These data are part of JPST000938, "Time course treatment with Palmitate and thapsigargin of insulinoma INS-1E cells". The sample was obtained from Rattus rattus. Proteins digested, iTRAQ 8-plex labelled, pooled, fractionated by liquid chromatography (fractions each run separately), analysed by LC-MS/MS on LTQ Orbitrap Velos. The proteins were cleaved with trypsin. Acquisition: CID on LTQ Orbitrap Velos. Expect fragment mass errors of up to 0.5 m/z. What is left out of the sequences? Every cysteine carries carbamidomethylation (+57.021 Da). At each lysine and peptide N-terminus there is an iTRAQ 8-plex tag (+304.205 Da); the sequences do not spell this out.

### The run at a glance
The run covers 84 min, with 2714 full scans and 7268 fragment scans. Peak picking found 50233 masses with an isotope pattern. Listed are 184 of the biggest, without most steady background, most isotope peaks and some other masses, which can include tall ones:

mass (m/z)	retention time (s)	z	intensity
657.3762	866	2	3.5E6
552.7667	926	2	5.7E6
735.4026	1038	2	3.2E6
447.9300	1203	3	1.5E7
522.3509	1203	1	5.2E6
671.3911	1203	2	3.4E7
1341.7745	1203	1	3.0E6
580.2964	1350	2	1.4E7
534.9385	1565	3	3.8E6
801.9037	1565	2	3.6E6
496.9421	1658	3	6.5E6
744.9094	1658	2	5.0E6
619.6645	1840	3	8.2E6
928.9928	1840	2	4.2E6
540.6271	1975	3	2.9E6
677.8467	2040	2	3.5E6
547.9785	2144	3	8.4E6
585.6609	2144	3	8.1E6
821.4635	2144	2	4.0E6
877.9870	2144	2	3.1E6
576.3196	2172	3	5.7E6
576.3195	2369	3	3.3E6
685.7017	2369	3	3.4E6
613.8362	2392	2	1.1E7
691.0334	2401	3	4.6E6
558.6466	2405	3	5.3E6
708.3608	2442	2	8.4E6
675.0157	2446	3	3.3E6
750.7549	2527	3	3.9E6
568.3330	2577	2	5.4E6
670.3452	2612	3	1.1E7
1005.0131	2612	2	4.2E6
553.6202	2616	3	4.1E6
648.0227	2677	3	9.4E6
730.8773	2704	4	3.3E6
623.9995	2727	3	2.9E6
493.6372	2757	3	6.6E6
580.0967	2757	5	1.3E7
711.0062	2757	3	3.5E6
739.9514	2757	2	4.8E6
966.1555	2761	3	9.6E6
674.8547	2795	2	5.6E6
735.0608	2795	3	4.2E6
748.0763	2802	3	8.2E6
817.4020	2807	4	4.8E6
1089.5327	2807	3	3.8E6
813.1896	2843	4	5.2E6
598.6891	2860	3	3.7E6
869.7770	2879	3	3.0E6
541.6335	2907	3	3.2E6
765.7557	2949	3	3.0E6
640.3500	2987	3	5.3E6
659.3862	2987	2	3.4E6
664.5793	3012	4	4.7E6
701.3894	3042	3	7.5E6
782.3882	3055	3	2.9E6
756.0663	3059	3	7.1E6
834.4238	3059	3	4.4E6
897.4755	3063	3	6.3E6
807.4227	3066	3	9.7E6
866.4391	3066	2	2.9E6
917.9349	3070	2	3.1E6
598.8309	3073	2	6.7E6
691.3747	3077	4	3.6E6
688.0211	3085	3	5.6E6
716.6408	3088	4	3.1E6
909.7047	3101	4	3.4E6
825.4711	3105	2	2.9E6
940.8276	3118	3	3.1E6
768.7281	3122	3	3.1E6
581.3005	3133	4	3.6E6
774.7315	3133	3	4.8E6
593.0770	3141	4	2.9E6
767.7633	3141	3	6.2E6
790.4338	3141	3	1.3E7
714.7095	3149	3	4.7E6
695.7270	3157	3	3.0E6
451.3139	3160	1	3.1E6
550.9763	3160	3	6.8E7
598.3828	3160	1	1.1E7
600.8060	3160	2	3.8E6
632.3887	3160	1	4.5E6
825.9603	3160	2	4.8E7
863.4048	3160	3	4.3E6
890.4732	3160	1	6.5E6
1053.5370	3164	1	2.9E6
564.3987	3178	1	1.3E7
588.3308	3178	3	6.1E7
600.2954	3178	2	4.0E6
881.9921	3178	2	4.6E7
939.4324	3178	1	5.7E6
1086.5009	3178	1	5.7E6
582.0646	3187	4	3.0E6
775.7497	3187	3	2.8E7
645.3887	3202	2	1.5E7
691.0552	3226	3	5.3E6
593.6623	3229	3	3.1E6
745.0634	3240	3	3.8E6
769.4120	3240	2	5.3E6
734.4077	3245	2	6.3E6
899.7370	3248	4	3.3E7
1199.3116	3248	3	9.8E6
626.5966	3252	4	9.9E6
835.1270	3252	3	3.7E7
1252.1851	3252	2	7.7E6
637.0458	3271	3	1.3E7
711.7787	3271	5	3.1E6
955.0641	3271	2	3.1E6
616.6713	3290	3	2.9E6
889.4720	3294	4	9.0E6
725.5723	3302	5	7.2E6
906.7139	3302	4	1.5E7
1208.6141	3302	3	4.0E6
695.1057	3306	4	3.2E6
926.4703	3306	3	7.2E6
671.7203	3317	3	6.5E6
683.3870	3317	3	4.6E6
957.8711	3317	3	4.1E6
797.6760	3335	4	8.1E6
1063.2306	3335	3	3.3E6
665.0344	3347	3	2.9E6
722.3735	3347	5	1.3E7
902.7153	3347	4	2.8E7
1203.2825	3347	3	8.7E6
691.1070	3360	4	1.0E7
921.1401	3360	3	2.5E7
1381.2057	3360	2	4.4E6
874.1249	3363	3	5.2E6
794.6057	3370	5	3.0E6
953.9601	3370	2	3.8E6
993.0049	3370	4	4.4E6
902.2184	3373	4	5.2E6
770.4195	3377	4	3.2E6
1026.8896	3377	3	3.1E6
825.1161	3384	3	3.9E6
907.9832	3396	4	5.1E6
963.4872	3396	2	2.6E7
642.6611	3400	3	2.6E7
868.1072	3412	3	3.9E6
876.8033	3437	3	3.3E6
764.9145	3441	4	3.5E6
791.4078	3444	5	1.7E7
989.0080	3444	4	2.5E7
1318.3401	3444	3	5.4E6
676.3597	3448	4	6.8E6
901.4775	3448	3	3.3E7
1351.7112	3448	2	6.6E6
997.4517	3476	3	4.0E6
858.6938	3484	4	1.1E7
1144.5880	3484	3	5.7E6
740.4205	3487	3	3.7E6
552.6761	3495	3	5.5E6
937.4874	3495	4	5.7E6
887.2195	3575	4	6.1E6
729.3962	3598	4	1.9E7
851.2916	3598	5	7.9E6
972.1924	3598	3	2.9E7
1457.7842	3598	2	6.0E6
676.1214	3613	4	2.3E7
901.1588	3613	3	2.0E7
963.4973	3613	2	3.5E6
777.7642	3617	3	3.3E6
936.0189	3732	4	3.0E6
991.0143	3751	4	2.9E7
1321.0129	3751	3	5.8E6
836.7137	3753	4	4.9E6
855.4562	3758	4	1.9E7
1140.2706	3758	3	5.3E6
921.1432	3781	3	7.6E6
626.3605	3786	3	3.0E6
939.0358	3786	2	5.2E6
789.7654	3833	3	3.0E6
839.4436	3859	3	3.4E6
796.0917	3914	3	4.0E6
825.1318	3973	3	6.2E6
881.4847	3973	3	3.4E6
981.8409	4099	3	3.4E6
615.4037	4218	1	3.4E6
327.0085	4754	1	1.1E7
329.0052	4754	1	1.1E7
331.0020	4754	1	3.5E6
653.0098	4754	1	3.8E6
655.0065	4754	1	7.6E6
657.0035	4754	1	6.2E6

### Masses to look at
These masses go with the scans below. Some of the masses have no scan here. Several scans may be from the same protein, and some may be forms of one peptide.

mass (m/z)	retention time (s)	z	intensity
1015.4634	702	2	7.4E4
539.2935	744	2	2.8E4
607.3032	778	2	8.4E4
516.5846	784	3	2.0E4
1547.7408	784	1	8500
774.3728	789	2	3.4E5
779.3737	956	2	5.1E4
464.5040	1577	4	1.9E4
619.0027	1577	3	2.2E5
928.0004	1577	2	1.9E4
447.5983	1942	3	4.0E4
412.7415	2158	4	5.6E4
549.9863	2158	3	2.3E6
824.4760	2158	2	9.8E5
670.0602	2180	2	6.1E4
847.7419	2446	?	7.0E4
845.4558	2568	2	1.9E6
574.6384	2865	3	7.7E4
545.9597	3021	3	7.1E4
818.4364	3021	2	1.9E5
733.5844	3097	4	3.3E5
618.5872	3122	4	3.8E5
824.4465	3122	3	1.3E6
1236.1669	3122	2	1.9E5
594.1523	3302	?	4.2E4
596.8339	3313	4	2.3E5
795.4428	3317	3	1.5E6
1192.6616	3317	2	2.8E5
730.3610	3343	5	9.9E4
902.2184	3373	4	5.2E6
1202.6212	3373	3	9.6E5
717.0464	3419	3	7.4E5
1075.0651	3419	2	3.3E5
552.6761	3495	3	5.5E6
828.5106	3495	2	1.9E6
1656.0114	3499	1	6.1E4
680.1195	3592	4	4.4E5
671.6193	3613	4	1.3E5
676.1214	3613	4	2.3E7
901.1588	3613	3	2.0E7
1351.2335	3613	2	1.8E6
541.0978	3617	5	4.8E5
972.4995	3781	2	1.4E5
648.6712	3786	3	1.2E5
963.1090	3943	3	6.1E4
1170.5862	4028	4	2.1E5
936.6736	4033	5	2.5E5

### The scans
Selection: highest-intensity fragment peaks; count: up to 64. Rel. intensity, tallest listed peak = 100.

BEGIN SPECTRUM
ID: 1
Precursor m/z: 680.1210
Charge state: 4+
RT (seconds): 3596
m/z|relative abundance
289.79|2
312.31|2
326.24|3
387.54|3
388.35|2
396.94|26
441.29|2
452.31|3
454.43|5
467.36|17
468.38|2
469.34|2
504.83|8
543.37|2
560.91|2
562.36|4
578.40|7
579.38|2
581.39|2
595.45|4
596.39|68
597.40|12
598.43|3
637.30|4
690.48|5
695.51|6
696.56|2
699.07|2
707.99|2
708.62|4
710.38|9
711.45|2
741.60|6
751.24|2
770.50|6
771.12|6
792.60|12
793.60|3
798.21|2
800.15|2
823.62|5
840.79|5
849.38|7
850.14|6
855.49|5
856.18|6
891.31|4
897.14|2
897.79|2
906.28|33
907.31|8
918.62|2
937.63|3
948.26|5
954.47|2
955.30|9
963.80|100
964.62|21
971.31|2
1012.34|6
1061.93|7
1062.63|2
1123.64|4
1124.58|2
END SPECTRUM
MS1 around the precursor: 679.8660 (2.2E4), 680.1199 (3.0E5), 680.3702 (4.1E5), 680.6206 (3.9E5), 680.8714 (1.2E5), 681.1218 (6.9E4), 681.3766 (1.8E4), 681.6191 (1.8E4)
Putative peptide: not identified

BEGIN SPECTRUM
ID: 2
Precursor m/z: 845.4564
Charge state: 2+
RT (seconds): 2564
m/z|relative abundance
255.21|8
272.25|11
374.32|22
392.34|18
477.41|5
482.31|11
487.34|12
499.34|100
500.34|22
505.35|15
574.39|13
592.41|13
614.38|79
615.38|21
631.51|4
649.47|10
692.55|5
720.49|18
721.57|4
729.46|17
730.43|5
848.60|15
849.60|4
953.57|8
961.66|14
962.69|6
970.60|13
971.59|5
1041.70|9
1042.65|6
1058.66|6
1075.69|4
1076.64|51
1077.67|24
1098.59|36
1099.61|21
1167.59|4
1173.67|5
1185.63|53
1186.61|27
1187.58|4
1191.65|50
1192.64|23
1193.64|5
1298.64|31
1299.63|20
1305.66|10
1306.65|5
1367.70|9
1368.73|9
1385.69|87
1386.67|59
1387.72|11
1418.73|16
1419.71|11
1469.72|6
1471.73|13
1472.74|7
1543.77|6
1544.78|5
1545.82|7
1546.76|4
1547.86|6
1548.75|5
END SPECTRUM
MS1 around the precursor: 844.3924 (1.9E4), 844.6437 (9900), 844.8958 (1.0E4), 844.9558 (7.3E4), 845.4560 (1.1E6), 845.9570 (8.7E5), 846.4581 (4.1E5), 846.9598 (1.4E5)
Putative peptide: none found

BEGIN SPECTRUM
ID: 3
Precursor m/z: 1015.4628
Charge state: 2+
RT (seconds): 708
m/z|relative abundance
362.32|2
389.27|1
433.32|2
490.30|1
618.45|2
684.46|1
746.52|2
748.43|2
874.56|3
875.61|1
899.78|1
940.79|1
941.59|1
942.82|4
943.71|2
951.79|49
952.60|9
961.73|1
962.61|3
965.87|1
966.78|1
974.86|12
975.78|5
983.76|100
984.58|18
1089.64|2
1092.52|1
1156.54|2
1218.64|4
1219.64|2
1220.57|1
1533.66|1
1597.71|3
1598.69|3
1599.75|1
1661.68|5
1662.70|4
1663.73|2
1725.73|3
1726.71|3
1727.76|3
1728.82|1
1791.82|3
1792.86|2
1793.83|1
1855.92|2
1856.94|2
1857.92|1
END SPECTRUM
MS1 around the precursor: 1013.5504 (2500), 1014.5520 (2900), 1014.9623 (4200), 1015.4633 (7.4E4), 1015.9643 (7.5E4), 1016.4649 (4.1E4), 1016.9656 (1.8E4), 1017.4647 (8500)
Putative peptide: GAGQQQSQEM[Oxidation]M[Oxidation]EVDR (confidence 90%)
Source protein: Protein phosphatase 1 regulatory subunit 7 (Ppp1r7, Q5HZV9, Rattus norvegicus)
Assigned peaks: 362.32 -> b1 | 389.27 -> y3 | 433.32 -> b2 | 618.45 -> b4 | 746.52 -> b5 | 874.56 -> b6 | 875.61 -> b6 isotope | 1089.64 -> b8 | 1218.64 -> b9 | 1219.64 -> b9 isotope | 1597.71 -> y13 | 1598.69 -> y13 isotope | 1855.92 -> b14 | 1856.94 -> b14 isotope

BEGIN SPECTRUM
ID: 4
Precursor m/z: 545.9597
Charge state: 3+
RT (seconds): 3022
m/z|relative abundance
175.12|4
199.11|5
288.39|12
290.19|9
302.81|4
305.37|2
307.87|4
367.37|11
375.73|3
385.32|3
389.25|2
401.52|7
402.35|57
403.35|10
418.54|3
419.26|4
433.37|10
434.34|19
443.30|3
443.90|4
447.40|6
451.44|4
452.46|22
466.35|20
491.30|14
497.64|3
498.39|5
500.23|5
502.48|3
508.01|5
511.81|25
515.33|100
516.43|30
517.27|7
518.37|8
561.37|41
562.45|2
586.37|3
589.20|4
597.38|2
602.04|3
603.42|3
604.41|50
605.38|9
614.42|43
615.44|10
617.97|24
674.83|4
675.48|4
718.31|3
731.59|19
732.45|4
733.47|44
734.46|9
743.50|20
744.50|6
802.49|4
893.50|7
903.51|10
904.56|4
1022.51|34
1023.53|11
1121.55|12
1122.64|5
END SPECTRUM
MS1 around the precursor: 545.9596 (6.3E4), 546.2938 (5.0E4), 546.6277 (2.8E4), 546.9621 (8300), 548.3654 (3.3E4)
Putative peptide: EGIECEVINLR (confidence 99%)
Source protein: Pyruvate dehydrogenase E1 component subunit beta, mitochondrial (Pdhb, P49432, Rattus norvegicus)
Assigned peaks: 175.12 -> y1 | 288.39 -> y2 | 307.87 -> y5++ | 367.37 -> b4++ | 385.32 -> y3-NH3 | 402.35 -> y3 | 403.35 -> y3 isotope | 434.34 -> b1 | 443.30 -> y7-H2O++ | 447.40 -> b5++ | 452.46 -> y7++ | 491.30 -> b2 | 498.39 -> y4-NH3 | 511.81 -> b6++ | 515.33 -> y4 | 516.43 -> y4 isotope | 561.37 -> b7++ | 586.37 -> b3-H2O | 597.38 -> y5-NH3 | 602.04 -> y10++ | 604.41 -> b3 | 605.38 -> b3 isotope | 614.42 -> y5 | 615.44 -> y5 isotope | 617.97 -> b8++ | 674.83 -> b9++ | 731.59 -> b10++ | 733.47 -> b4 | 734.46 -> b4 isotope | 743.50 -> y6 | 744.50 -> y6 isotope | 893.50 -> b5 | 903.51 -> y7 | 904.56 -> y7 isotope | 1022.51 -> b6 | 1023.53 -> b6 isotope | 1121.55 -> b7 | 1122.64 -> b7 isotope

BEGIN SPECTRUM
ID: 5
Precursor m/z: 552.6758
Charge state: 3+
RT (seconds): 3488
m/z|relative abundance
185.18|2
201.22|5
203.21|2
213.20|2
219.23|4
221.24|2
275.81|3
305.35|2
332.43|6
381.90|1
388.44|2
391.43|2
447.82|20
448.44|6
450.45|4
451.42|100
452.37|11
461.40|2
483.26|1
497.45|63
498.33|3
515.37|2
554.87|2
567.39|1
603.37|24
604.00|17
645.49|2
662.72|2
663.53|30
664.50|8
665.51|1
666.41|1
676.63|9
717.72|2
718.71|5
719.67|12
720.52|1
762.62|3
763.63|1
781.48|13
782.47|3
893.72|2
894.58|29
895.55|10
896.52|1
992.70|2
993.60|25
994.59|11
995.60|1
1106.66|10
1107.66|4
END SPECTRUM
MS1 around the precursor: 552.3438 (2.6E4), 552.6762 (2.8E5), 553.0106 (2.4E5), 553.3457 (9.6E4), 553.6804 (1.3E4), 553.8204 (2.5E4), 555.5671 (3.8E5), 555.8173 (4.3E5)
Putative peptide: DFVDLVLVK (confidence 99%)
Source protein: StAR-related lipid transfer domain containing 5 (Stard5, A0ABK0LUE0, Rattus norvegicus)
Assigned peaks: 275.81 -> y2++ | 332.43 -> y3++ | 447.82 -> b5++ | 451.42 -> y1 | 452.37 -> y1 isotope | 497.45 -> b6++ | 567.39 -> b2 | 603.37 -> b8++ | 645.49 -> y3-H2O | 663.53 -> y3 | 664.50 -> y3 isotope | 666.41 -> b3 | 762.62 -> y4 | 763.63 -> y4 isotope | 781.48 -> b4 | 782.47 -> b4 isotope | 894.58 -> b5 | 895.55 -> b5 isotope | 993.60 -> b6 | 994.59 -> b6 isotope | 1106.66 -> b7 | 1107.66 -> b7 isotope

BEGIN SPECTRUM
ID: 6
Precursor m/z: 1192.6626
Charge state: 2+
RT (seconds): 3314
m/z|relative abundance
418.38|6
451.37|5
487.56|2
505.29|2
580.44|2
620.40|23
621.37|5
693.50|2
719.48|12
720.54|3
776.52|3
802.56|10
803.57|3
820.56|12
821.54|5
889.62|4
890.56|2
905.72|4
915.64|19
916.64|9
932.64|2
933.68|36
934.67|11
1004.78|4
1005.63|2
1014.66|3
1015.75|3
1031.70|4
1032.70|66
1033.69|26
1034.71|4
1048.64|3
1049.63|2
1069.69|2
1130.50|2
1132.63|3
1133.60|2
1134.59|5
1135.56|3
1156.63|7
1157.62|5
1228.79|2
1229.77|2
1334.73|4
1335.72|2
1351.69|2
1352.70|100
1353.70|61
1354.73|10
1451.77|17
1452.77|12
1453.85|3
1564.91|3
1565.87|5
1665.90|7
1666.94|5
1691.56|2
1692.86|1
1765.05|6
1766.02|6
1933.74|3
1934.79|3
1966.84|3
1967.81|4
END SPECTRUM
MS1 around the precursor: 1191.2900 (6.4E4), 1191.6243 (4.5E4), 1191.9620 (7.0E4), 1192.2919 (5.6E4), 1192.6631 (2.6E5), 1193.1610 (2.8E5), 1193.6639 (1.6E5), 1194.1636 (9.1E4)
Putative peptide: LSDVTLVPVSCSELEK (confidence 99%)
Source protein: Putative hydrolase DDAH2 (Ddah2, Q6MG60, Rattus norvegicus)
Assigned peaks: 418.38 -> b1 | 451.37 -> y1 | 505.29 -> b2 | 580.44 -> y2 | 620.40 -> b3 | 621.37 -> b3 isotope | 693.50 -> y3 | 719.48 -> b4 | 720.54 -> b4 isotope | 802.56 -> b5-H2O | 803.57 -> b5-H2O isotope | 820.56 -> b5 | 821.54 -> b5 isotope | 905.72 -> a6 | 915.64 -> b6-H2O | 916.64 -> b6-H2O isotope | 933.68 -> b6 | 934.67 -> b6 isotope | 1004.78 -> a7 | 1014.66 -> b7-H2O | 1032.70 -> b7 | 1033.69 -> b7 isotope | 1069.69 -> y6 | 1156.63 -> y7 | 1157.62 -> y7 isotope | 1228.79 -> b9 | 1334.73 -> y9-H2O | 1352.70 -> y9 | 1353.70 -> y9 isotope | 1451.77 -> y10 | 1452.77 -> y10 isotope | 1564.91 -> y11 | 1665.90 -> y12 | 1666.94 -> y12 isotope | 1765.05 -> y13 | 1766.02 -> y13 isotope

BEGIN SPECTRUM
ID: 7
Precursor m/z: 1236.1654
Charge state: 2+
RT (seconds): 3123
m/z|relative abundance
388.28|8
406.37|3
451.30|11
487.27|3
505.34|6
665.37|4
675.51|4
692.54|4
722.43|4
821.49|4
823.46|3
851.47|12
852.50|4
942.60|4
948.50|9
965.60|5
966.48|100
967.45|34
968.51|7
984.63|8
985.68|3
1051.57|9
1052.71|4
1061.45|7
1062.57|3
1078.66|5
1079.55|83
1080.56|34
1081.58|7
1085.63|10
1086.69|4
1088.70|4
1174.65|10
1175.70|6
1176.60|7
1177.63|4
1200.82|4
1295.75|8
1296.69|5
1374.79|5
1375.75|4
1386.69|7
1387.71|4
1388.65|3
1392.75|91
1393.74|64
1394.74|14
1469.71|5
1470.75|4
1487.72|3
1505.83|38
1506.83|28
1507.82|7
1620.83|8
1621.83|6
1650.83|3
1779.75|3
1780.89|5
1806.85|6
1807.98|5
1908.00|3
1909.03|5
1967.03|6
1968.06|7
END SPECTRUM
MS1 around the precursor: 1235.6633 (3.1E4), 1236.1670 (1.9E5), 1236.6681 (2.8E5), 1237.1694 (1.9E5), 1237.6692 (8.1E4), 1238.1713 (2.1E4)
Putative peptide: TVCGEDLPPLTYEQLK (confidence 99%)
Source protein: Lanosterol 14-alpha demethylase (Cyp51a1, Q64654, Rattus norvegicus)
Assigned peaks: 406.37 -> b1 | 451.30 -> y1 | 487.27 -> b2-H2O | 505.34 -> b2 | 665.37 -> b3 | 675.51 -> y3-NH3 | 692.54 -> y3 | 722.43 -> b4 | 821.49 -> y4 | 823.46 -> a5 | 851.47 -> b5 | 852.50 -> b5 isotope | 948.50 -> b6-H2O | 966.48 -> b6 | 967.45 -> b6 isotope | 984.63 -> y5 | 985.68 -> y5 isotope | 1051.57 -> a7 | 1061.45 -> b7-H2O | 1062.57 -> b7-H2O isotope | 1079.55 -> b7 | 1080.56 -> b7 isotope | 1085.63 -> y6 | 1086.69 -> y6 isotope | 1176.60 -> b8 | 1177.63 -> b8 isotope | 1295.75 -> y8 | 1296.69 -> y8 isotope | 1374.79 -> y9-H2O | 1386.69 -> b10 | 1387.71 -> b10 isotope | 1392.75 -> y9 | 1393.74 -> y9 isotope | 1469.71 -> b11-H2O | 1487.72 -> b11 | 1505.83 -> y10 | 1506.83 -> y10 isotope | 1620.83 -> y11 | 1621.83 -> y11 isotope | 1650.83 -> b12 | 1779.75 -> b13 | 1806.85 -> y13 | 1807.98 -> y13 isotope | 1908.00 -> b14 | 1909.03 -> b14 isotope | 1967.03 -> y14 | 1968.06 -> y14 isotope

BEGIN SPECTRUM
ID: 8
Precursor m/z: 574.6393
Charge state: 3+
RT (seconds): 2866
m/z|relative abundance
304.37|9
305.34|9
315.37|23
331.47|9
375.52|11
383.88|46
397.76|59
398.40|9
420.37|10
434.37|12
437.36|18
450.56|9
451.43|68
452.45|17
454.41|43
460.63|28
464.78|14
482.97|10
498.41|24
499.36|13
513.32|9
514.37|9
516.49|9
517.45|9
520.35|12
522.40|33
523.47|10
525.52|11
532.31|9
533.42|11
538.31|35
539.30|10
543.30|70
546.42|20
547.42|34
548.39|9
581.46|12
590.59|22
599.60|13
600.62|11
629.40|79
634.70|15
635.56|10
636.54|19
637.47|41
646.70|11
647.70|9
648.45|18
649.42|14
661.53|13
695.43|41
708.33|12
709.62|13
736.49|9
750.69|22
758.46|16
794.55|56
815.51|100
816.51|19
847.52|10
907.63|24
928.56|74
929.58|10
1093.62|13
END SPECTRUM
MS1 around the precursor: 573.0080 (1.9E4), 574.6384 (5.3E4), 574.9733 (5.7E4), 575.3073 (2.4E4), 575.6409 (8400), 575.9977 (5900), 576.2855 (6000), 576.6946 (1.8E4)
Putative peptide: unidentified

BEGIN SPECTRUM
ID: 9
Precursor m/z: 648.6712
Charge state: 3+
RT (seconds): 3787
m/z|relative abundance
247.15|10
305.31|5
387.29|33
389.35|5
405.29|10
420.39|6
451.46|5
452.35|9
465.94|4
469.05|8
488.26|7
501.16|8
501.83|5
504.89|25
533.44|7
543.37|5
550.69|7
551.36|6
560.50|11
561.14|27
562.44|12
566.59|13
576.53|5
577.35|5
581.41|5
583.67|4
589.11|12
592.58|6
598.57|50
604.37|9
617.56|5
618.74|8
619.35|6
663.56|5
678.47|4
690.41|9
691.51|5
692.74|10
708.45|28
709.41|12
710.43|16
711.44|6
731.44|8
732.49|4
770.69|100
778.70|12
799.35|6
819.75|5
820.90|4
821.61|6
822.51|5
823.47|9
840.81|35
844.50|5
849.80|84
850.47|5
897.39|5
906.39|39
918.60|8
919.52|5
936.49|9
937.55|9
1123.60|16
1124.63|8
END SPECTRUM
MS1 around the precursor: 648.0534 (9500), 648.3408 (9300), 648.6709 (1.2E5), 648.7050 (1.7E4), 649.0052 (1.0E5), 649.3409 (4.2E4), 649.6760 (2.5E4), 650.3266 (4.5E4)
Putative peptide: FEELNADLFRGTLD (confidence 99%)
Source protein: Heat shock cognate 71 kDa protein (Hspa8, P63018, Rattus norvegicus)
Assigned peaks: 247.15 -> y2 | 405.29 -> y4 | 452.35 -> b1 | 469.05 -> y8++ | 543.37 -> y5-H2O | 561.14 -> y10++ or y5 | 562.44 -> b7++ | 581.41 -> b2 | 618.74 -> b8++ | 690.41 -> y6-H2O | 691.51 -> y6-H2O isotope | 692.74 -> b9++ | 708.45 -> y6 | 709.41 -> y6 isotope | 710.43 -> b3 | 711.44 -> b3 isotope | 770.69 -> b10++ | 821.61 -> y7 | 823.47 -> b4 | 849.80 -> b12++ | 906.39 -> b13++ | 936.49 -> y8 | 1123.60 -> b7 | 1124.63 -> b7 isotope

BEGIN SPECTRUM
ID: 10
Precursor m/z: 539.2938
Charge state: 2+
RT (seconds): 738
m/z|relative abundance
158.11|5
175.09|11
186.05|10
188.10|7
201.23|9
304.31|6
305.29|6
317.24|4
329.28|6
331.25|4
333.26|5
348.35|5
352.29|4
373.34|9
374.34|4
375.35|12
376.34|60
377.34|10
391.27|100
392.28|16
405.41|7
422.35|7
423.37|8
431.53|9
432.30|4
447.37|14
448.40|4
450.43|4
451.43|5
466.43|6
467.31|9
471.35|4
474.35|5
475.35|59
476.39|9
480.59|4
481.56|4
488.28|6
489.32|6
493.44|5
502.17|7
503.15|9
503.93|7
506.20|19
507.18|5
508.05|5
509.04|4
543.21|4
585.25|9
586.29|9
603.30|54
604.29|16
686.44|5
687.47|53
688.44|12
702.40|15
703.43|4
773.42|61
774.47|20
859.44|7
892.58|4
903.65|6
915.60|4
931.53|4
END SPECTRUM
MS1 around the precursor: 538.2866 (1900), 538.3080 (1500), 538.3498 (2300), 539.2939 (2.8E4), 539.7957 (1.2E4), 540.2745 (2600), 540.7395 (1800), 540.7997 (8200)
Putative peptide: AVPDSER (confidence 98%)
Source protein: Serine/threonine-protein phosphatase 6 catalytic subunit (Ppp6c, Q64620, Rattus norvegicus)
Assigned peaks: 158.11 -> y1-NH3 | 175.09 -> y1 | 304.31 -> y2 | 348.35 -> a1 | 376.34 -> b1 | 377.34 -> b1 isotope | 391.27 -> y3 | 392.28 -> y3 isotope | 447.37 -> a2 | 475.35 -> b2 | 476.39 -> b2 isotope | 488.28 -> y4-H2O | 506.20 -> y4 | 507.18 -> y4 isotope | 585.25 -> y5-H2O | 586.29 -> y5-NH3 | 603.30 -> y5 | 604.29 -> y5 isotope | 687.47 -> b4 | 688.44 -> b4 isotope | 702.40 -> y6 | 703.43 -> y6 isotope | 774.47 -> b5 | 903.65 -> b6

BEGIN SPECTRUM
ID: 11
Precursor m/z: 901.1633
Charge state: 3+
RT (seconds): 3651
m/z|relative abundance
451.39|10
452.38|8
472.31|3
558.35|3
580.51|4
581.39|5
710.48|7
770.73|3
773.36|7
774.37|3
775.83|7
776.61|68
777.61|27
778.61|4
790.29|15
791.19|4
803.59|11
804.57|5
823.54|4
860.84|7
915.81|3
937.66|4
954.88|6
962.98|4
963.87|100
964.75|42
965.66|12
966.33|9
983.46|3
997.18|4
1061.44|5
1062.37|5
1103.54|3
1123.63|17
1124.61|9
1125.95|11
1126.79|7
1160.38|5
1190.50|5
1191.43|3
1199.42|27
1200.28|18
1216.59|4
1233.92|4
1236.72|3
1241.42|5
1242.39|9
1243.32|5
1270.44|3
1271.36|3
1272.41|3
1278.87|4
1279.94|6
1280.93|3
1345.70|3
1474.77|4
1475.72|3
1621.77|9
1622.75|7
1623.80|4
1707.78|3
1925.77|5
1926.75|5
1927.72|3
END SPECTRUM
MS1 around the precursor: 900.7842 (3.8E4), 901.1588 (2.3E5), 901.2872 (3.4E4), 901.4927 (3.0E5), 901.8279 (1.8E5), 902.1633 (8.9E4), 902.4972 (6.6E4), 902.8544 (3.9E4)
Against scan 9, the neutral mass is about 757.48 Da heavier. The peaks in common include scan 9's b2, b3, b4, b7 and b10++.
Putative peptide: FEELNADLFRGTLDPVEK (confidence 90%)
Source protein: Heat shock cognate 71 kDa protein (Hspa8, P63018, Rattus norvegicus)
Assigned peaks: 451.39 -> y1 | 580.51 -> y2 | 581.39 -> b2 | 710.48 -> b3 | 770.73 -> b10++ | 776.61 -> y4 | 777.61 -> y4 isotope | 790.29 -> y11++ or b11-H2O++ | 823.54 -> b4 | 937.66 -> b5 | 963.87 -> b14++ | 1123.63 -> b7 | 1124.61 -> b7 isotope | 1125.95 -> y17++ | 1236.72 -> b8

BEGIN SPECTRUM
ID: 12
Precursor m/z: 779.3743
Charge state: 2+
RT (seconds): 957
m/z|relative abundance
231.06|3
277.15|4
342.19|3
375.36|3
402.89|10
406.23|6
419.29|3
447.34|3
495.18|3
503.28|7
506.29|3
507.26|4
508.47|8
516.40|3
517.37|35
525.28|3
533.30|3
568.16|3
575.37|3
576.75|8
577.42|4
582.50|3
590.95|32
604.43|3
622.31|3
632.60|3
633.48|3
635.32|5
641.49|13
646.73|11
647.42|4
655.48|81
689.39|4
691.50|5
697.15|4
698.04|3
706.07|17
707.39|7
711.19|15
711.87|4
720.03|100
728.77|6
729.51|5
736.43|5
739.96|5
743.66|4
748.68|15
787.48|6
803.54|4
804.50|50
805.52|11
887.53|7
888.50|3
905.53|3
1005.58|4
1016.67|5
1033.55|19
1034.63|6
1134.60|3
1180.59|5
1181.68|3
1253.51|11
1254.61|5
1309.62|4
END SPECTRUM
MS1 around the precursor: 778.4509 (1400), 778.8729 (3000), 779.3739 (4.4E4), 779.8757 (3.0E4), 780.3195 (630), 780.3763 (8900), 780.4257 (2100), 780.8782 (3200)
Putative peptide: NRNDTQFEET (confidence 99%)
Source protein: CD274 molecule (Cd274, A0ABK0LPZ6, Rattus norvegicus)
Assigned peaks: 231.06 -> y2-H2O | 419.29 -> b1 | 507.26 -> y4-H2O | 508.47 -> b6-H2O++ | 517.37 -> b6++ | 525.28 -> y4 | 575.37 -> b2 | 590.95 -> b7++ | 635.32 -> y5-H2O | 655.48 -> b8++ | 689.39 -> b3 | 720.03 -> b9++ | 736.43 -> y6-H2O | 787.48 -> b4-NH3 | 804.50 -> b4 | 805.52 -> b4 isotope | 887.53 -> b5-H2O | 905.53 -> b5 | 1005.58 -> a6 | 1033.55 -> b6 | 1034.63 -> b6 isotope | 1180.59 -> b7 | 1181.68 -> b7 isotope | 1309.62 -> b8

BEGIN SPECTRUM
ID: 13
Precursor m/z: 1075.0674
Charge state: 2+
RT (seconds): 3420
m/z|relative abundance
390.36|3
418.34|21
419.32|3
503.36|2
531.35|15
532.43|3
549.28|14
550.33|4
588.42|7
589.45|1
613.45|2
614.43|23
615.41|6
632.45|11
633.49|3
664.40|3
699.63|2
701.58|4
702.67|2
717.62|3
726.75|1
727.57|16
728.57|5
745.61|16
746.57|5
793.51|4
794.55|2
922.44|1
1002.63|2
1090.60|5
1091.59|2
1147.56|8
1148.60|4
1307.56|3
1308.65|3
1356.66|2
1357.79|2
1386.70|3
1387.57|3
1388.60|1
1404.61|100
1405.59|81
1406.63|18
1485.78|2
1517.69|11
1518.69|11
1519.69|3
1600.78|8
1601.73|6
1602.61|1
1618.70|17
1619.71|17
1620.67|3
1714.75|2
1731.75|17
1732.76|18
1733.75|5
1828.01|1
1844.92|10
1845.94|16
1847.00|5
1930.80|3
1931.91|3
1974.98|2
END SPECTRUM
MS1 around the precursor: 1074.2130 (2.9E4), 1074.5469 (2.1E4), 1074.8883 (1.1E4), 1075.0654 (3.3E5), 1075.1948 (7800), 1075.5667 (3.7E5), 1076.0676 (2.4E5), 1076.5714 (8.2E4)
Putative peptide: LLTLPCGPAEEDFVQR (confidence 99%)
Source protein: Small ribosomal subunit protein uS9m (Mrps9, A6INQ7, Rattus norvegicus)
Assigned peaks: 390.36 -> a1 | 418.34 -> b1 | 419.32 -> b1 isotope | 503.36 -> a2 | 531.35 -> b2 | 532.43 -> b2 isotope | 549.28 -> y4 | 550.33 -> y4 isotope | 614.43 -> b3-H2O | 632.45 -> b3 | 633.49 -> b3 isotope | 664.40 -> y5 | 717.62 -> a4 | 727.57 -> b4-H2O | 728.57 -> b4-H2O isotope | 745.61 -> b4 | 746.57 -> b4 isotope | 793.51 -> y6 | 794.55 -> y6 isotope | 922.44 -> y7 | 1002.63 -> b6 | 1090.60 -> y9 | 1091.59 -> y9 isotope | 1147.56 -> y10 | 1148.60 -> y10 isotope | 1307.56 -> y11 | 1356.66 -> b10 | 1357.79 -> b10 isotope | 1386.70 -> y12-H2O | 1387.57 -> y12-NH3 | 1388.60 -> y12-NH3 isotope | 1404.61 -> y12 | 1405.59 -> y12 isotope | 1485.78 -> b11 | 1517.69 -> y13 | 1518.69 -> y13 isotope | 1600.78 -> b12 | 1618.70 -> y14 | 1619.71 -> y14 isotope | 1731.75 -> y15 | 1732.76 -> y15 isotope | 1974.98 -> b15

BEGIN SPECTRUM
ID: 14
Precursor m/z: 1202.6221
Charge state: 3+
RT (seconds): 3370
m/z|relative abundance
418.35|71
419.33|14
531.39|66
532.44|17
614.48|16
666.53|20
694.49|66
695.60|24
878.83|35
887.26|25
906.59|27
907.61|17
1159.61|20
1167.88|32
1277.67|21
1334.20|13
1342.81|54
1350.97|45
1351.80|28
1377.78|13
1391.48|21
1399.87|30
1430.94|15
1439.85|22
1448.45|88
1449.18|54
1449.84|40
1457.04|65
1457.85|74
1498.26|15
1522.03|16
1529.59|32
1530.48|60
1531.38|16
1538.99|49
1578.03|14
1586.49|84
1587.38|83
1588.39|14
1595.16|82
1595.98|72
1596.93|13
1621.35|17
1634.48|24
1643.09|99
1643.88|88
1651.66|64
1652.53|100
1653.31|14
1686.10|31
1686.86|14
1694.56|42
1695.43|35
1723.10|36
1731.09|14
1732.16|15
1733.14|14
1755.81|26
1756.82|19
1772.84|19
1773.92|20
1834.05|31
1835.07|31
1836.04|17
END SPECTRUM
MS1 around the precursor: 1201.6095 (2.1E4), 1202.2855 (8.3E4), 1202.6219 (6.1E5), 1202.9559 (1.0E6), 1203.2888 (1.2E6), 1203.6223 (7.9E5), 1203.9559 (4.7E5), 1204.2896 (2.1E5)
Putative peptide: ILYPDLEEVQTLDNTERGSGGFGSTGKN (confidence 90%)
Source protein: Deoxyuridine 5'-triphosphate nucleotidohydrolase (Dut, P70583, Rattus norvegicus)
Assigned peaks: 418.35 -> b1 | 419.33 -> b1 isotope | 531.39 -> b2 | 532.44 -> b2 isotope | 666.53 -> a3 | 694.49 -> b3 | 695.60 -> b3 isotope | 887.26 -> y15++ | 906.59 -> b5 | 907.61 -> b5 isotope | 1167.88 -> b17++ | 1277.67 -> b8 | 1350.97 -> y23++ | 1457.04 -> y25++ | 1595.16 -> y27++ | 1755.81 -> y15-NH3 | 1756.82 -> y15-NH3 isotope | 1772.84 -> y15 | 1773.92 -> y15 isotope | 1834.05 -> b13 | 1835.07 -> b13 isotope

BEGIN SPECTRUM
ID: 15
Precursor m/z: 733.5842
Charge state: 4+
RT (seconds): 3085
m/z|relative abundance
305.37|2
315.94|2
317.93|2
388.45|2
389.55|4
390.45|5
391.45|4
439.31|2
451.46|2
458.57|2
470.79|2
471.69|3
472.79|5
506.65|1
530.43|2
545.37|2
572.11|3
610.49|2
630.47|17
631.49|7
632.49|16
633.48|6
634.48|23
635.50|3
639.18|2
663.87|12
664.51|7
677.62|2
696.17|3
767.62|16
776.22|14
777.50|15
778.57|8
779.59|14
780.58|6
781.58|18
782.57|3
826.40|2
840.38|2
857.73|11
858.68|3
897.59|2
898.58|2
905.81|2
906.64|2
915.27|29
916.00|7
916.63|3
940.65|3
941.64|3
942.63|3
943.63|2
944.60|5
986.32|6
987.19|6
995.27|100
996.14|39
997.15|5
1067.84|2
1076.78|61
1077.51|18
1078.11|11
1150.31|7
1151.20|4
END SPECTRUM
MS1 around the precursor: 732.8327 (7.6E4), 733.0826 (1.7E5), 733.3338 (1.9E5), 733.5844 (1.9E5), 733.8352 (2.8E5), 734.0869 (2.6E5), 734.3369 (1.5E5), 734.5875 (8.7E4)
Putative peptide: none found

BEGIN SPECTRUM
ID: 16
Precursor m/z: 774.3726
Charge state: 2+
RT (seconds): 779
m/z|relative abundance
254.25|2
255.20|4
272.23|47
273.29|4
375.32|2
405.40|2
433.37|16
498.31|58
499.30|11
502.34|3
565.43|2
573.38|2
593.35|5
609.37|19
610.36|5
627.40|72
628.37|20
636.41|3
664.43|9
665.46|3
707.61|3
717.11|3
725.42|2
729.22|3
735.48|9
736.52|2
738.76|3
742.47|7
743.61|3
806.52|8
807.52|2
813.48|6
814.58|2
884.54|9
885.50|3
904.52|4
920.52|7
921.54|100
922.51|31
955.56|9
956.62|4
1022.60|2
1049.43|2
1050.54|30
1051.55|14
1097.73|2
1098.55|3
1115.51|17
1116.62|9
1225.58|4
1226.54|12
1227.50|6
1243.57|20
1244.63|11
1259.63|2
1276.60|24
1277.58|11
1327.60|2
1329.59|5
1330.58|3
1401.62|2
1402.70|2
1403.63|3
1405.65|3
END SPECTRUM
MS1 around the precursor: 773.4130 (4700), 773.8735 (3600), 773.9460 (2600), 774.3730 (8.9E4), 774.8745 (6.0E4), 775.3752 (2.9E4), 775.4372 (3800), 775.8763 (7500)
Putative peptide: QCAAADEPEPR (confidence 99%)
Source protein: Solute carrier family 37 member 1 (Slc37a1, A0ABK0M3B7, Rattus norvegicus)
Assigned peaks: 254.25 -> y2-H2O | 255.20 -> y2-NH3 | 272.23 -> y2 | 405.40 -> a1 | 433.37 -> b1 | 498.31 -> y4 | 499.30 -> y4 isotope | 565.43 -> a2 | 593.35 -> b2 | 609.37 -> y5-H2O | 627.40 -> y5 | 628.37 -> y5 isotope | 636.41 -> a3 | 664.43 -> b3 | 665.46 -> b3 isotope | 707.61 -> a4 | 725.42 -> y6-NH3 | 735.48 -> b4 | 736.52 -> b4 isotope | 742.47 -> y6 | 743.61 -> y6 isotope | 806.52 -> b5 | 807.52 -> b5 isotope | 813.48 -> y7 | 814.58 -> y7 isotope | 884.54 -> y8 | 885.50 -> y8 isotope | 904.52 -> b6-NH3 | 921.54 -> b6 | 922.51 -> b6 isotope | 955.56 -> y9 | 956.62 -> y9 isotope | 1050.54 -> b7 | 1051.55 -> b7 isotope | 1098.55 -> y10-NH3 | 1115.51 -> y10 | 1116.62 -> y10 isotope | 1259.63 -> b9-NH3 | 1276.60 -> b9 | 1277.58 -> b9 isotope

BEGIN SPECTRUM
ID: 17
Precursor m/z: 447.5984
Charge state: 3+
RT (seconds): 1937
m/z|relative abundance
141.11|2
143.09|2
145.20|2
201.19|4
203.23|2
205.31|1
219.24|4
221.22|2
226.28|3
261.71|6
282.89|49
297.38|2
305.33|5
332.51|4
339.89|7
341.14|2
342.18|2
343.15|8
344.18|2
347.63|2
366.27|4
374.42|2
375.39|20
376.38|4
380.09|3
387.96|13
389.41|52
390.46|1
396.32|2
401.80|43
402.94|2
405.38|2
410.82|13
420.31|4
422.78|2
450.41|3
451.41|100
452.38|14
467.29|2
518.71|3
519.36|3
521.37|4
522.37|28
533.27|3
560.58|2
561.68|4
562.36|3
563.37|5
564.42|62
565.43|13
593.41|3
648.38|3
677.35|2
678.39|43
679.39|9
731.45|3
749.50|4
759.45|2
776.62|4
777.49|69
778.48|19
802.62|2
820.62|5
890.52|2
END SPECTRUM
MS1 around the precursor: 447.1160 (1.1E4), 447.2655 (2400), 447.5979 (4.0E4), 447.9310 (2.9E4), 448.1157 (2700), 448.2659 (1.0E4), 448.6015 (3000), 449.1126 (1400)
Putative peptide: MQPASAK (confidence 60%) or anything else (confidence 40%)
Source protein: Prostaglandin E synthase 3 (Ptges3, P83868, Rattus norvegicus), if the peptide is right
Assigned peaks: 226.28 -> y1++ | 282.89 -> b2++ | 305.33 -> y3++ | 389.41 -> y5++ | 451.41 -> y1 | 452.38 -> y1 isotope | 522.37 -> y2 | 564.42 -> b2 | 565.43 -> b2 isotope | 777.49 -> y5 | 778.48 -> y5 isotope | 890.52 -> b6

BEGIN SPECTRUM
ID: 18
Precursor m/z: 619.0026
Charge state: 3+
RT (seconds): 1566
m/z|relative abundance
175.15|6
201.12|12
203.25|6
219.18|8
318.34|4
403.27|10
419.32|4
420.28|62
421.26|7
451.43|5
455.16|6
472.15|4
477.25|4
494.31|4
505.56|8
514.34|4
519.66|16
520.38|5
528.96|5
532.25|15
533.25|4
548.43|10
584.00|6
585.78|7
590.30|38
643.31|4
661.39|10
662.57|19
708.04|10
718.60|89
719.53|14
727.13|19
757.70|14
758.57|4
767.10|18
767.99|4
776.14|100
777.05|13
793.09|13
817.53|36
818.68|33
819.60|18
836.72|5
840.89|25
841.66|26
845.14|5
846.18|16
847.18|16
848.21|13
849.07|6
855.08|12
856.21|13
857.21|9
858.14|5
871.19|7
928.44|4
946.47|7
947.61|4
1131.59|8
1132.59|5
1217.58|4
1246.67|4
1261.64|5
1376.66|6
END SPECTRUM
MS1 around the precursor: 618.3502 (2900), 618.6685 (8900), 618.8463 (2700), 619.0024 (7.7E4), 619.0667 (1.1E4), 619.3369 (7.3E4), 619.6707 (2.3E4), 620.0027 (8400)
Putative peptide: DGKEGVEEIDR (confidence 99%)
Source protein: Pre-mRNA-splicing factor 38B (Prpf38b, Q6AXY7, Rattus norvegicus)
Assigned peaks: 175.15 -> y1 | 403.27 -> y3 | 420.28 -> b1 | 421.26 -> b1 isotope | 477.25 -> b2 | 514.34 -> y4-H2O | 519.66 -> b4++ | 532.25 -> y4 | 533.25 -> y4 isotope | 548.43 -> b5++ | 643.31 -> y5-H2O | 661.39 -> y5 | 662.57 -> b7++ | 718.60 -> y10++ | 727.13 -> b8++ | 817.53 -> y7 | 840.89 -> b10++ | 928.44 -> y8-H2O | 946.47 -> y8 | 947.61 -> y8 isotope

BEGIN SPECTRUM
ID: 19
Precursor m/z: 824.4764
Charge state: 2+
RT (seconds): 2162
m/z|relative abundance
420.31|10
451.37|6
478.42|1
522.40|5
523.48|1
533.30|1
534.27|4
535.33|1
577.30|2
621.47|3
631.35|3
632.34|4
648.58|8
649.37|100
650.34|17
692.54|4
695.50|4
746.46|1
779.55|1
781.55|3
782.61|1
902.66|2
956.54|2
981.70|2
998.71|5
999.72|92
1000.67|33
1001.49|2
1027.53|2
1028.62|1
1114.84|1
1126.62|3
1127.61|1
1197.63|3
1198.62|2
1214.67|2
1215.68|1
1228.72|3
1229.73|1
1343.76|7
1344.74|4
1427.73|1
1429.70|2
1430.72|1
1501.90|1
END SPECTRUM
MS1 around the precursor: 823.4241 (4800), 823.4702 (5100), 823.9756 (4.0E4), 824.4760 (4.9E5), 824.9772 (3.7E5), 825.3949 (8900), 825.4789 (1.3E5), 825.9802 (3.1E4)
Putative peptide: DNDPPIAVAK (confidence 99%)
Source protein: Protein disulfide-isomerase A4 (Pdia4, A6K0C9, Rattus norvegicus)
Assigned peaks: 420.31 -> b1 | 451.37 -> y1 | 522.40 -> y2 | 523.48 -> y2 isotope | 534.27 -> b2 | 535.33 -> b2 isotope | 621.47 -> y3 | 631.35 -> b3-H2O | 632.34 -> b3-NH3 | 649.37 -> b3 | 650.34 -> b3 isotope | 692.54 -> y4 | 902.66 -> y6 | 956.54 -> b6 | 981.70 -> y7-H2O | 999.72 -> y7 | 1000.67 -> y7 isotope | 1027.53 -> b7 | 1028.62 -> b7 isotope | 1126.62 -> b8 | 1127.61 -> b8 isotope | 1197.63 -> b9 | 1198.62 -> b9 isotope | 1228.72 -> y9 | 1229.73 -> y9 isotope

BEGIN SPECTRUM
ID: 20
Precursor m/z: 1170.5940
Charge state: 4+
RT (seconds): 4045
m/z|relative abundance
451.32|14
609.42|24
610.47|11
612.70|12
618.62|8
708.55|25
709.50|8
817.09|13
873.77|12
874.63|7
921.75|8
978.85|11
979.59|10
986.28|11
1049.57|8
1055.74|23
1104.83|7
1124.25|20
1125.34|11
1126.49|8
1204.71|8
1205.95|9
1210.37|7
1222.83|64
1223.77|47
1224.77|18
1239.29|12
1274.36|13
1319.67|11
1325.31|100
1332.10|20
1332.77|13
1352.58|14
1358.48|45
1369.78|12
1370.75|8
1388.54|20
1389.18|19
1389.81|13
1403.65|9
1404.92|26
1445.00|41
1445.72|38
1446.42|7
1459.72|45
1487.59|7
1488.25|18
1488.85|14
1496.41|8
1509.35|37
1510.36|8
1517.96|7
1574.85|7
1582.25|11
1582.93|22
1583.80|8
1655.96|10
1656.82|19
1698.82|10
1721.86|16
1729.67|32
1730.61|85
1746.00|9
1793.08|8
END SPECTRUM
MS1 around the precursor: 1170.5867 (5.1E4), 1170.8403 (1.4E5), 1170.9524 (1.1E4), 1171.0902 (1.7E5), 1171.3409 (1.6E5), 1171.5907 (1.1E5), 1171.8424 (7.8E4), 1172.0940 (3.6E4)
Putative peptide: EGPEGANLFIYHLPQEFGDQDLLQM[Oxidation]FM[Oxidation]PFGNVVSAK (confidence 99%)
Source protein: CUGBP Elav-like family member 1 (Celf1, Q4QQT3, Rattus norvegicus)
Assigned peaks: 451.32 -> y1 | 609.42 -> y3 | 610.47 -> y3 isotope | 708.55 -> y4 | 709.50 -> y4 isotope | 817.09 -> b12++ | 873.77 -> b13++ | 921.75 -> y6 | 978.85 -> y7 | 986.28 -> b15++ | 1124.25 -> b17++ | 1204.71 -> y9-H2O | 1210.37 -> b19++ | 1222.83 -> y9 | 1223.77 -> y9 isotope | 1274.36 -> b20++ | 1332.10 -> b21++ | 1332.77 -> b10 | 1369.78 -> y10 | 1370.75 -> y10 isotope | 1388.54 -> b22++ | 1445.00 -> b23++ | 1582.25 -> b25++ | 1655.96 -> b26++ | 1729.67 -> b27++ | 1730.61 -> y27++ | 1746.00 -> b13

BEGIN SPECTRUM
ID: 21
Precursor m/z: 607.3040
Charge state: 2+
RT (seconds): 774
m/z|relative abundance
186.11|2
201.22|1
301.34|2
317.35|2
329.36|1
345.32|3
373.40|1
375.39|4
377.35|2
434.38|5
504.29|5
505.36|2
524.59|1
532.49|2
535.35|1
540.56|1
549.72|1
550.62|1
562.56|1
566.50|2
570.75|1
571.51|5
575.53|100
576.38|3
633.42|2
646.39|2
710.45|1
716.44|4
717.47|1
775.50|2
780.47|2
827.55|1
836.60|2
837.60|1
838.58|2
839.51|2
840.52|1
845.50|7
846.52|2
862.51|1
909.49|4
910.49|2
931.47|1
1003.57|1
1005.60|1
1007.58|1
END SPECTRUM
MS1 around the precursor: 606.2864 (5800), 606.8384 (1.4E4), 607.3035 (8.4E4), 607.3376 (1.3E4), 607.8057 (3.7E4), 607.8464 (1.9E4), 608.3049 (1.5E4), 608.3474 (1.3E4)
Putative peptide: EM[Oxidation]EESIR (confidence 90%)
Source protein: Glucosidase 2 subunit beta (Prkcsh, F7EM53, Rattus norvegicus)
Assigned peaks: 375.39 -> y3 | 434.38 -> b1 | 504.29 -> y4 | 505.36 -> y4 isotope | 780.47 -> y6 | 909.49 -> b5-NH3 | 910.49 -> b5-NH3 isotope

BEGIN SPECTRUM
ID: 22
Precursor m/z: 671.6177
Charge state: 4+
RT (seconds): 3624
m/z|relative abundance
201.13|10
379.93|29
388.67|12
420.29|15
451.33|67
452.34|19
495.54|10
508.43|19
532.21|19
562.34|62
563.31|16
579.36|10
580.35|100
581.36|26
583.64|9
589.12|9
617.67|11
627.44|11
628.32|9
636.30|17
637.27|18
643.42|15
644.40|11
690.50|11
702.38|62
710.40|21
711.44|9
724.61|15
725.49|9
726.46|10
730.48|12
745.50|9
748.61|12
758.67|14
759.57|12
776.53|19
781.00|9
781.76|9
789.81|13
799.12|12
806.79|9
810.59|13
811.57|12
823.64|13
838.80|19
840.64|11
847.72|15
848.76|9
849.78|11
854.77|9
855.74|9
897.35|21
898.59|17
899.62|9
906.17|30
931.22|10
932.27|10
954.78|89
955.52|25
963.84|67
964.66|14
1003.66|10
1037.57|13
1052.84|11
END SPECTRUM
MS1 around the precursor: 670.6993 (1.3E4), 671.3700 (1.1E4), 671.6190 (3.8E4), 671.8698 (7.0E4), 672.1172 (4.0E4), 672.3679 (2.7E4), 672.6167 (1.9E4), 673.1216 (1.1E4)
Compared with scan 11, the neutral mass is about 18.03 Da lighter. Shared peaks include scan 11's b3, y1, y2 and y4. Moved by the same mass, divided by the ion's charge: that scan's b14++ to 954.78.
Putative peptide: FEELNADLFRGTLD[Dehydrated]PVEK (confidence 55%) or FEELNADLFRGT[Dehydrated]LDPVEK (confidence 25%) or anything else (confidence 20%)
Source protein: Heat shock cognate 71 kDa protein (Hspa8, P63018, Rattus norvegicus)
Assigned peaks under the best match: 451.33 -> y1 | 562.34 -> y2-H2O or b7++ | 580.35 -> y2 | 710.40 -> b3 | 711.44 -> b3 isotope | 724.61 -> y10++ | 776.53 -> y4 | 781.00 -> y11++ | 799.12 -> b11++ | 838.80 -> y12++ | 840.64 -> b12-H2O++ | 906.17 -> b13++ | 931.22 -> y14++ | 954.78 -> b14++ | 1052.84 -> b16++

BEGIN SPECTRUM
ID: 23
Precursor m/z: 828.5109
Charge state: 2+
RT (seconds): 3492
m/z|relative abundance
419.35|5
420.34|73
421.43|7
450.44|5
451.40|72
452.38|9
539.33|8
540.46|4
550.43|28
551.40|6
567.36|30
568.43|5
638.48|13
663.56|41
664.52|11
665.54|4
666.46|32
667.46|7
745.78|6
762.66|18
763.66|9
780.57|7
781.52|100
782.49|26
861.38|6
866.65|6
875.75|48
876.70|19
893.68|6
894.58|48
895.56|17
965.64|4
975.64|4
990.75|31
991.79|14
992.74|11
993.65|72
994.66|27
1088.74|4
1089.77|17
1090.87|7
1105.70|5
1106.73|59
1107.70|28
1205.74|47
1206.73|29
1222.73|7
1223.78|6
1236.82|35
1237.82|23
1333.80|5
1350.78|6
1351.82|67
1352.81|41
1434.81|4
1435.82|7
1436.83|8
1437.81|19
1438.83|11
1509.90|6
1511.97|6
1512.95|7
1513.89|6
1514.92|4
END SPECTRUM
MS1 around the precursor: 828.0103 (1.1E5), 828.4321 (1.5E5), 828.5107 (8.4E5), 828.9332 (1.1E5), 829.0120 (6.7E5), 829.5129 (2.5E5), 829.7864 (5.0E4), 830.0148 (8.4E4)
The same neutral mass as scan 5, in a different charge state and at about the same time. Shared peaks include that scan's b3, b4, b5, b6, b7, y1, y3 and y4.
Putative peptide: DFVDLVLVK (confidence 99%)
Source protein: StAR-related lipid transfer domain containing 5 (Stard5, A0ABK0LUE0, Rattus norvegicus)
Assigned peaks: 420.34 -> b1 | 421.43 -> b1 isotope | 451.40 -> y1 | 452.38 -> y1 isotope | 539.33 -> a2 | 550.43 -> y2 | 551.40 -> y2 isotope | 567.36 -> b2 | 568.43 -> b2 isotope | 638.48 -> a3 | 663.56 -> y3 | 664.52 -> y3 isotope | 666.46 -> b3 | 667.46 -> b3 isotope | 762.66 -> y4 | 763.66 -> y4 isotope | 781.52 -> b4 | 782.49 -> b4 isotope | 866.65 -> a5 | 875.75 -> y5 | 876.70 -> y5 isotope | 894.58 -> b5 | 895.56 -> b5 isotope | 965.64 -> a6 | 975.64 -> b6-H2O | 990.75 -> y6 | 991.79 -> y6 isotope | 993.65 -> b6 | 994.66 -> b6 isotope | 1088.74 -> b7-H2O | 1089.77 -> y7 | 1090.87 -> y7 isotope | 1106.73 -> b7 | 1107.70 -> b7 isotope | 1205.74 -> b8 | 1206.73 -> b8 isotope | 1236.82 -> y8 | 1237.82 -> y8 isotope

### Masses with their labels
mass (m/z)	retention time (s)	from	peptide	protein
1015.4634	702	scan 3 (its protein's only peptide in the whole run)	GAGQQQSQEM[Oxidation]M[Oxidation]EVDR	Ppp1r7 (rests on one peptide)
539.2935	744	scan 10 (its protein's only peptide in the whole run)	AVPDSER	Ppp6c (rests on one peptide)
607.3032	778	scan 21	EM[Oxidation]EESIR	Prkcsh
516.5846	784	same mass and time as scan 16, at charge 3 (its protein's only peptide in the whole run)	QCAAADEPEPR	Slc37a1 (rests on one peptide)
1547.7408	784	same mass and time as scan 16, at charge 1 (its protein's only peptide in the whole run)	QCAAADEPEPR	Slc37a1 (rests on one peptide)
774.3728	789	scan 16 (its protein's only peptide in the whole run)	QCAAADEPEPR	Slc37a1 (rests on one peptide)
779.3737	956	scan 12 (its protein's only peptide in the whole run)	NRNDTQFEET	Cd274 (rests on one peptide)
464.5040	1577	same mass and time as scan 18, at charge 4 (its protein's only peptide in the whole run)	DGKEGVEEIDR	Prpf38b (rests on one peptide)
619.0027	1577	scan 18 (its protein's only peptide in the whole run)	DGKEGVEEIDR	Prpf38b (rests on one peptide)
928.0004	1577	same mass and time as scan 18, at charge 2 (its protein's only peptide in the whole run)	DGKEGVEEIDR	Prpf38b (rests on one peptide)
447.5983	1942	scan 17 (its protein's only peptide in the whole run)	MQPASAK (uncertain)	Ptges3, if the peptide is right (rests on one peptide)
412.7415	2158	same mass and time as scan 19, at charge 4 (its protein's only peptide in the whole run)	DNDPPIAVAK	Pdia4 (rests on one peptide)
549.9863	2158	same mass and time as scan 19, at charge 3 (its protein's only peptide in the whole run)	DNDPPIAVAK	Pdia4 (rests on one peptide)
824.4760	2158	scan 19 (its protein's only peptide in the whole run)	DNDPPIAVAK	Pdia4 (rests on one peptide)
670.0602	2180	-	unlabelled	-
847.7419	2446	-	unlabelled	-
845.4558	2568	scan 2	unlabelled	-
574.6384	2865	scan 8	unlabelled	-
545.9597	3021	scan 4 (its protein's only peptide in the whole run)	EGIECEVINLR	Pdhb (rests on one peptide)
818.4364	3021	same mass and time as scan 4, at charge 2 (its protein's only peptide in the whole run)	EGIECEVINLR	Pdhb (rests on one peptide)
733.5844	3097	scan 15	unlabelled	-
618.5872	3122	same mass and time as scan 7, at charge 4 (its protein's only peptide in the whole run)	TVCGEDLPPLTYEQLK	Cyp51a1 (rests on one peptide)
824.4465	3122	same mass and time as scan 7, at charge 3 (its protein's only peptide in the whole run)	TVCGEDLPPLTYEQLK	Cyp51a1 (rests on one peptide)
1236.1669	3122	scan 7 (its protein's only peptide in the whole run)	TVCGEDLPPLTYEQLK	Cyp51a1 (rests on one peptide)
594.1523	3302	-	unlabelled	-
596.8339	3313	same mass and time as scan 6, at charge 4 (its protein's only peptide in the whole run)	LSDVTLVPVSCSELEK	Ddah2 (rests on one peptide)
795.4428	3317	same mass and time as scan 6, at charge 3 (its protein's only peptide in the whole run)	LSDVTLVPVSCSELEK	Ddah2 (rests on one peptide)
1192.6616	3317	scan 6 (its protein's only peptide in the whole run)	LSDVTLVPVSCSELEK	Ddah2 (rests on one peptide)
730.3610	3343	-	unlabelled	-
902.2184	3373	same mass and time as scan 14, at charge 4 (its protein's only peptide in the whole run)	ILYPDLEEVQTLDNTERGSGGFGSTGKN	Dut (rests on one peptide)
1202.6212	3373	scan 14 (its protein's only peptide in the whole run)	ILYPDLEEVQTLDNTERGSGGFGSTGKN	Dut (rests on one peptide)
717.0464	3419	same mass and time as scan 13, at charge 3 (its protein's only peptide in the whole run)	LLTLPCGPAEEDFVQR	Mrps9 (rests on one peptide)
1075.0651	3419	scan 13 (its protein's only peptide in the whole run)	LLTLPCGPAEEDFVQR	Mrps9 (rests on one peptide)
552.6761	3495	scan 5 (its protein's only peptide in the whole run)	DFVDLVLVK	Stard5 (rests on one peptide)
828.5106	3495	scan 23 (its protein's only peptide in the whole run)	DFVDLVLVK	Stard5 (rests on one peptide)
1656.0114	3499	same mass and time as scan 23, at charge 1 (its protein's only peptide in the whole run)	DFVDLVLVK	Stard5 (rests on one peptide)
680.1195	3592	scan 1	unlabelled	-
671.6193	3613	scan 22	FEELNADLFRGTLD[Dehydrated]PVEK (site uncertain)	Hspa8
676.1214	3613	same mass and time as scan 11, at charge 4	FEELNADLFRGTLDPVEK	Hspa8
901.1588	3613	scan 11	FEELNADLFRGTLDPVEK	Hspa8
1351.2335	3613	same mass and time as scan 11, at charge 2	FEELNADLFRGTLDPVEK	Hspa8
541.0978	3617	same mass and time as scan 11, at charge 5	FEELNADLFRGTLDPVEK	Hspa8
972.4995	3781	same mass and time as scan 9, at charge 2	FEELNADLFRGTLD	Hspa8
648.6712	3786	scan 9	FEELNADLFRGTLD	Hspa8
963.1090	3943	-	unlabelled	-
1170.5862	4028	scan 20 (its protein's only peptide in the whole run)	EGPEGANLFIYHLPQEFGDQDLLQM[Oxidation]FM[Oxidation]PFGNVVSAK	Celf1 (rests on one peptide)
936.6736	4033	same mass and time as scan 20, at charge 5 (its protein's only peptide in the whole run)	EGPEGANLFIYHLPQEFGDQDLLQM[Oxidation]FM[Oxidation]PFGNVVSAK	Celf1 (rests on one peptide)

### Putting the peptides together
- Scans 9, 11 and 22: 2 peptides of Heat shock cognate 71 kDa protein (Hspa8, P63018, Rattus norvegicus). These scans cover residues 302-319 of its 646 residues.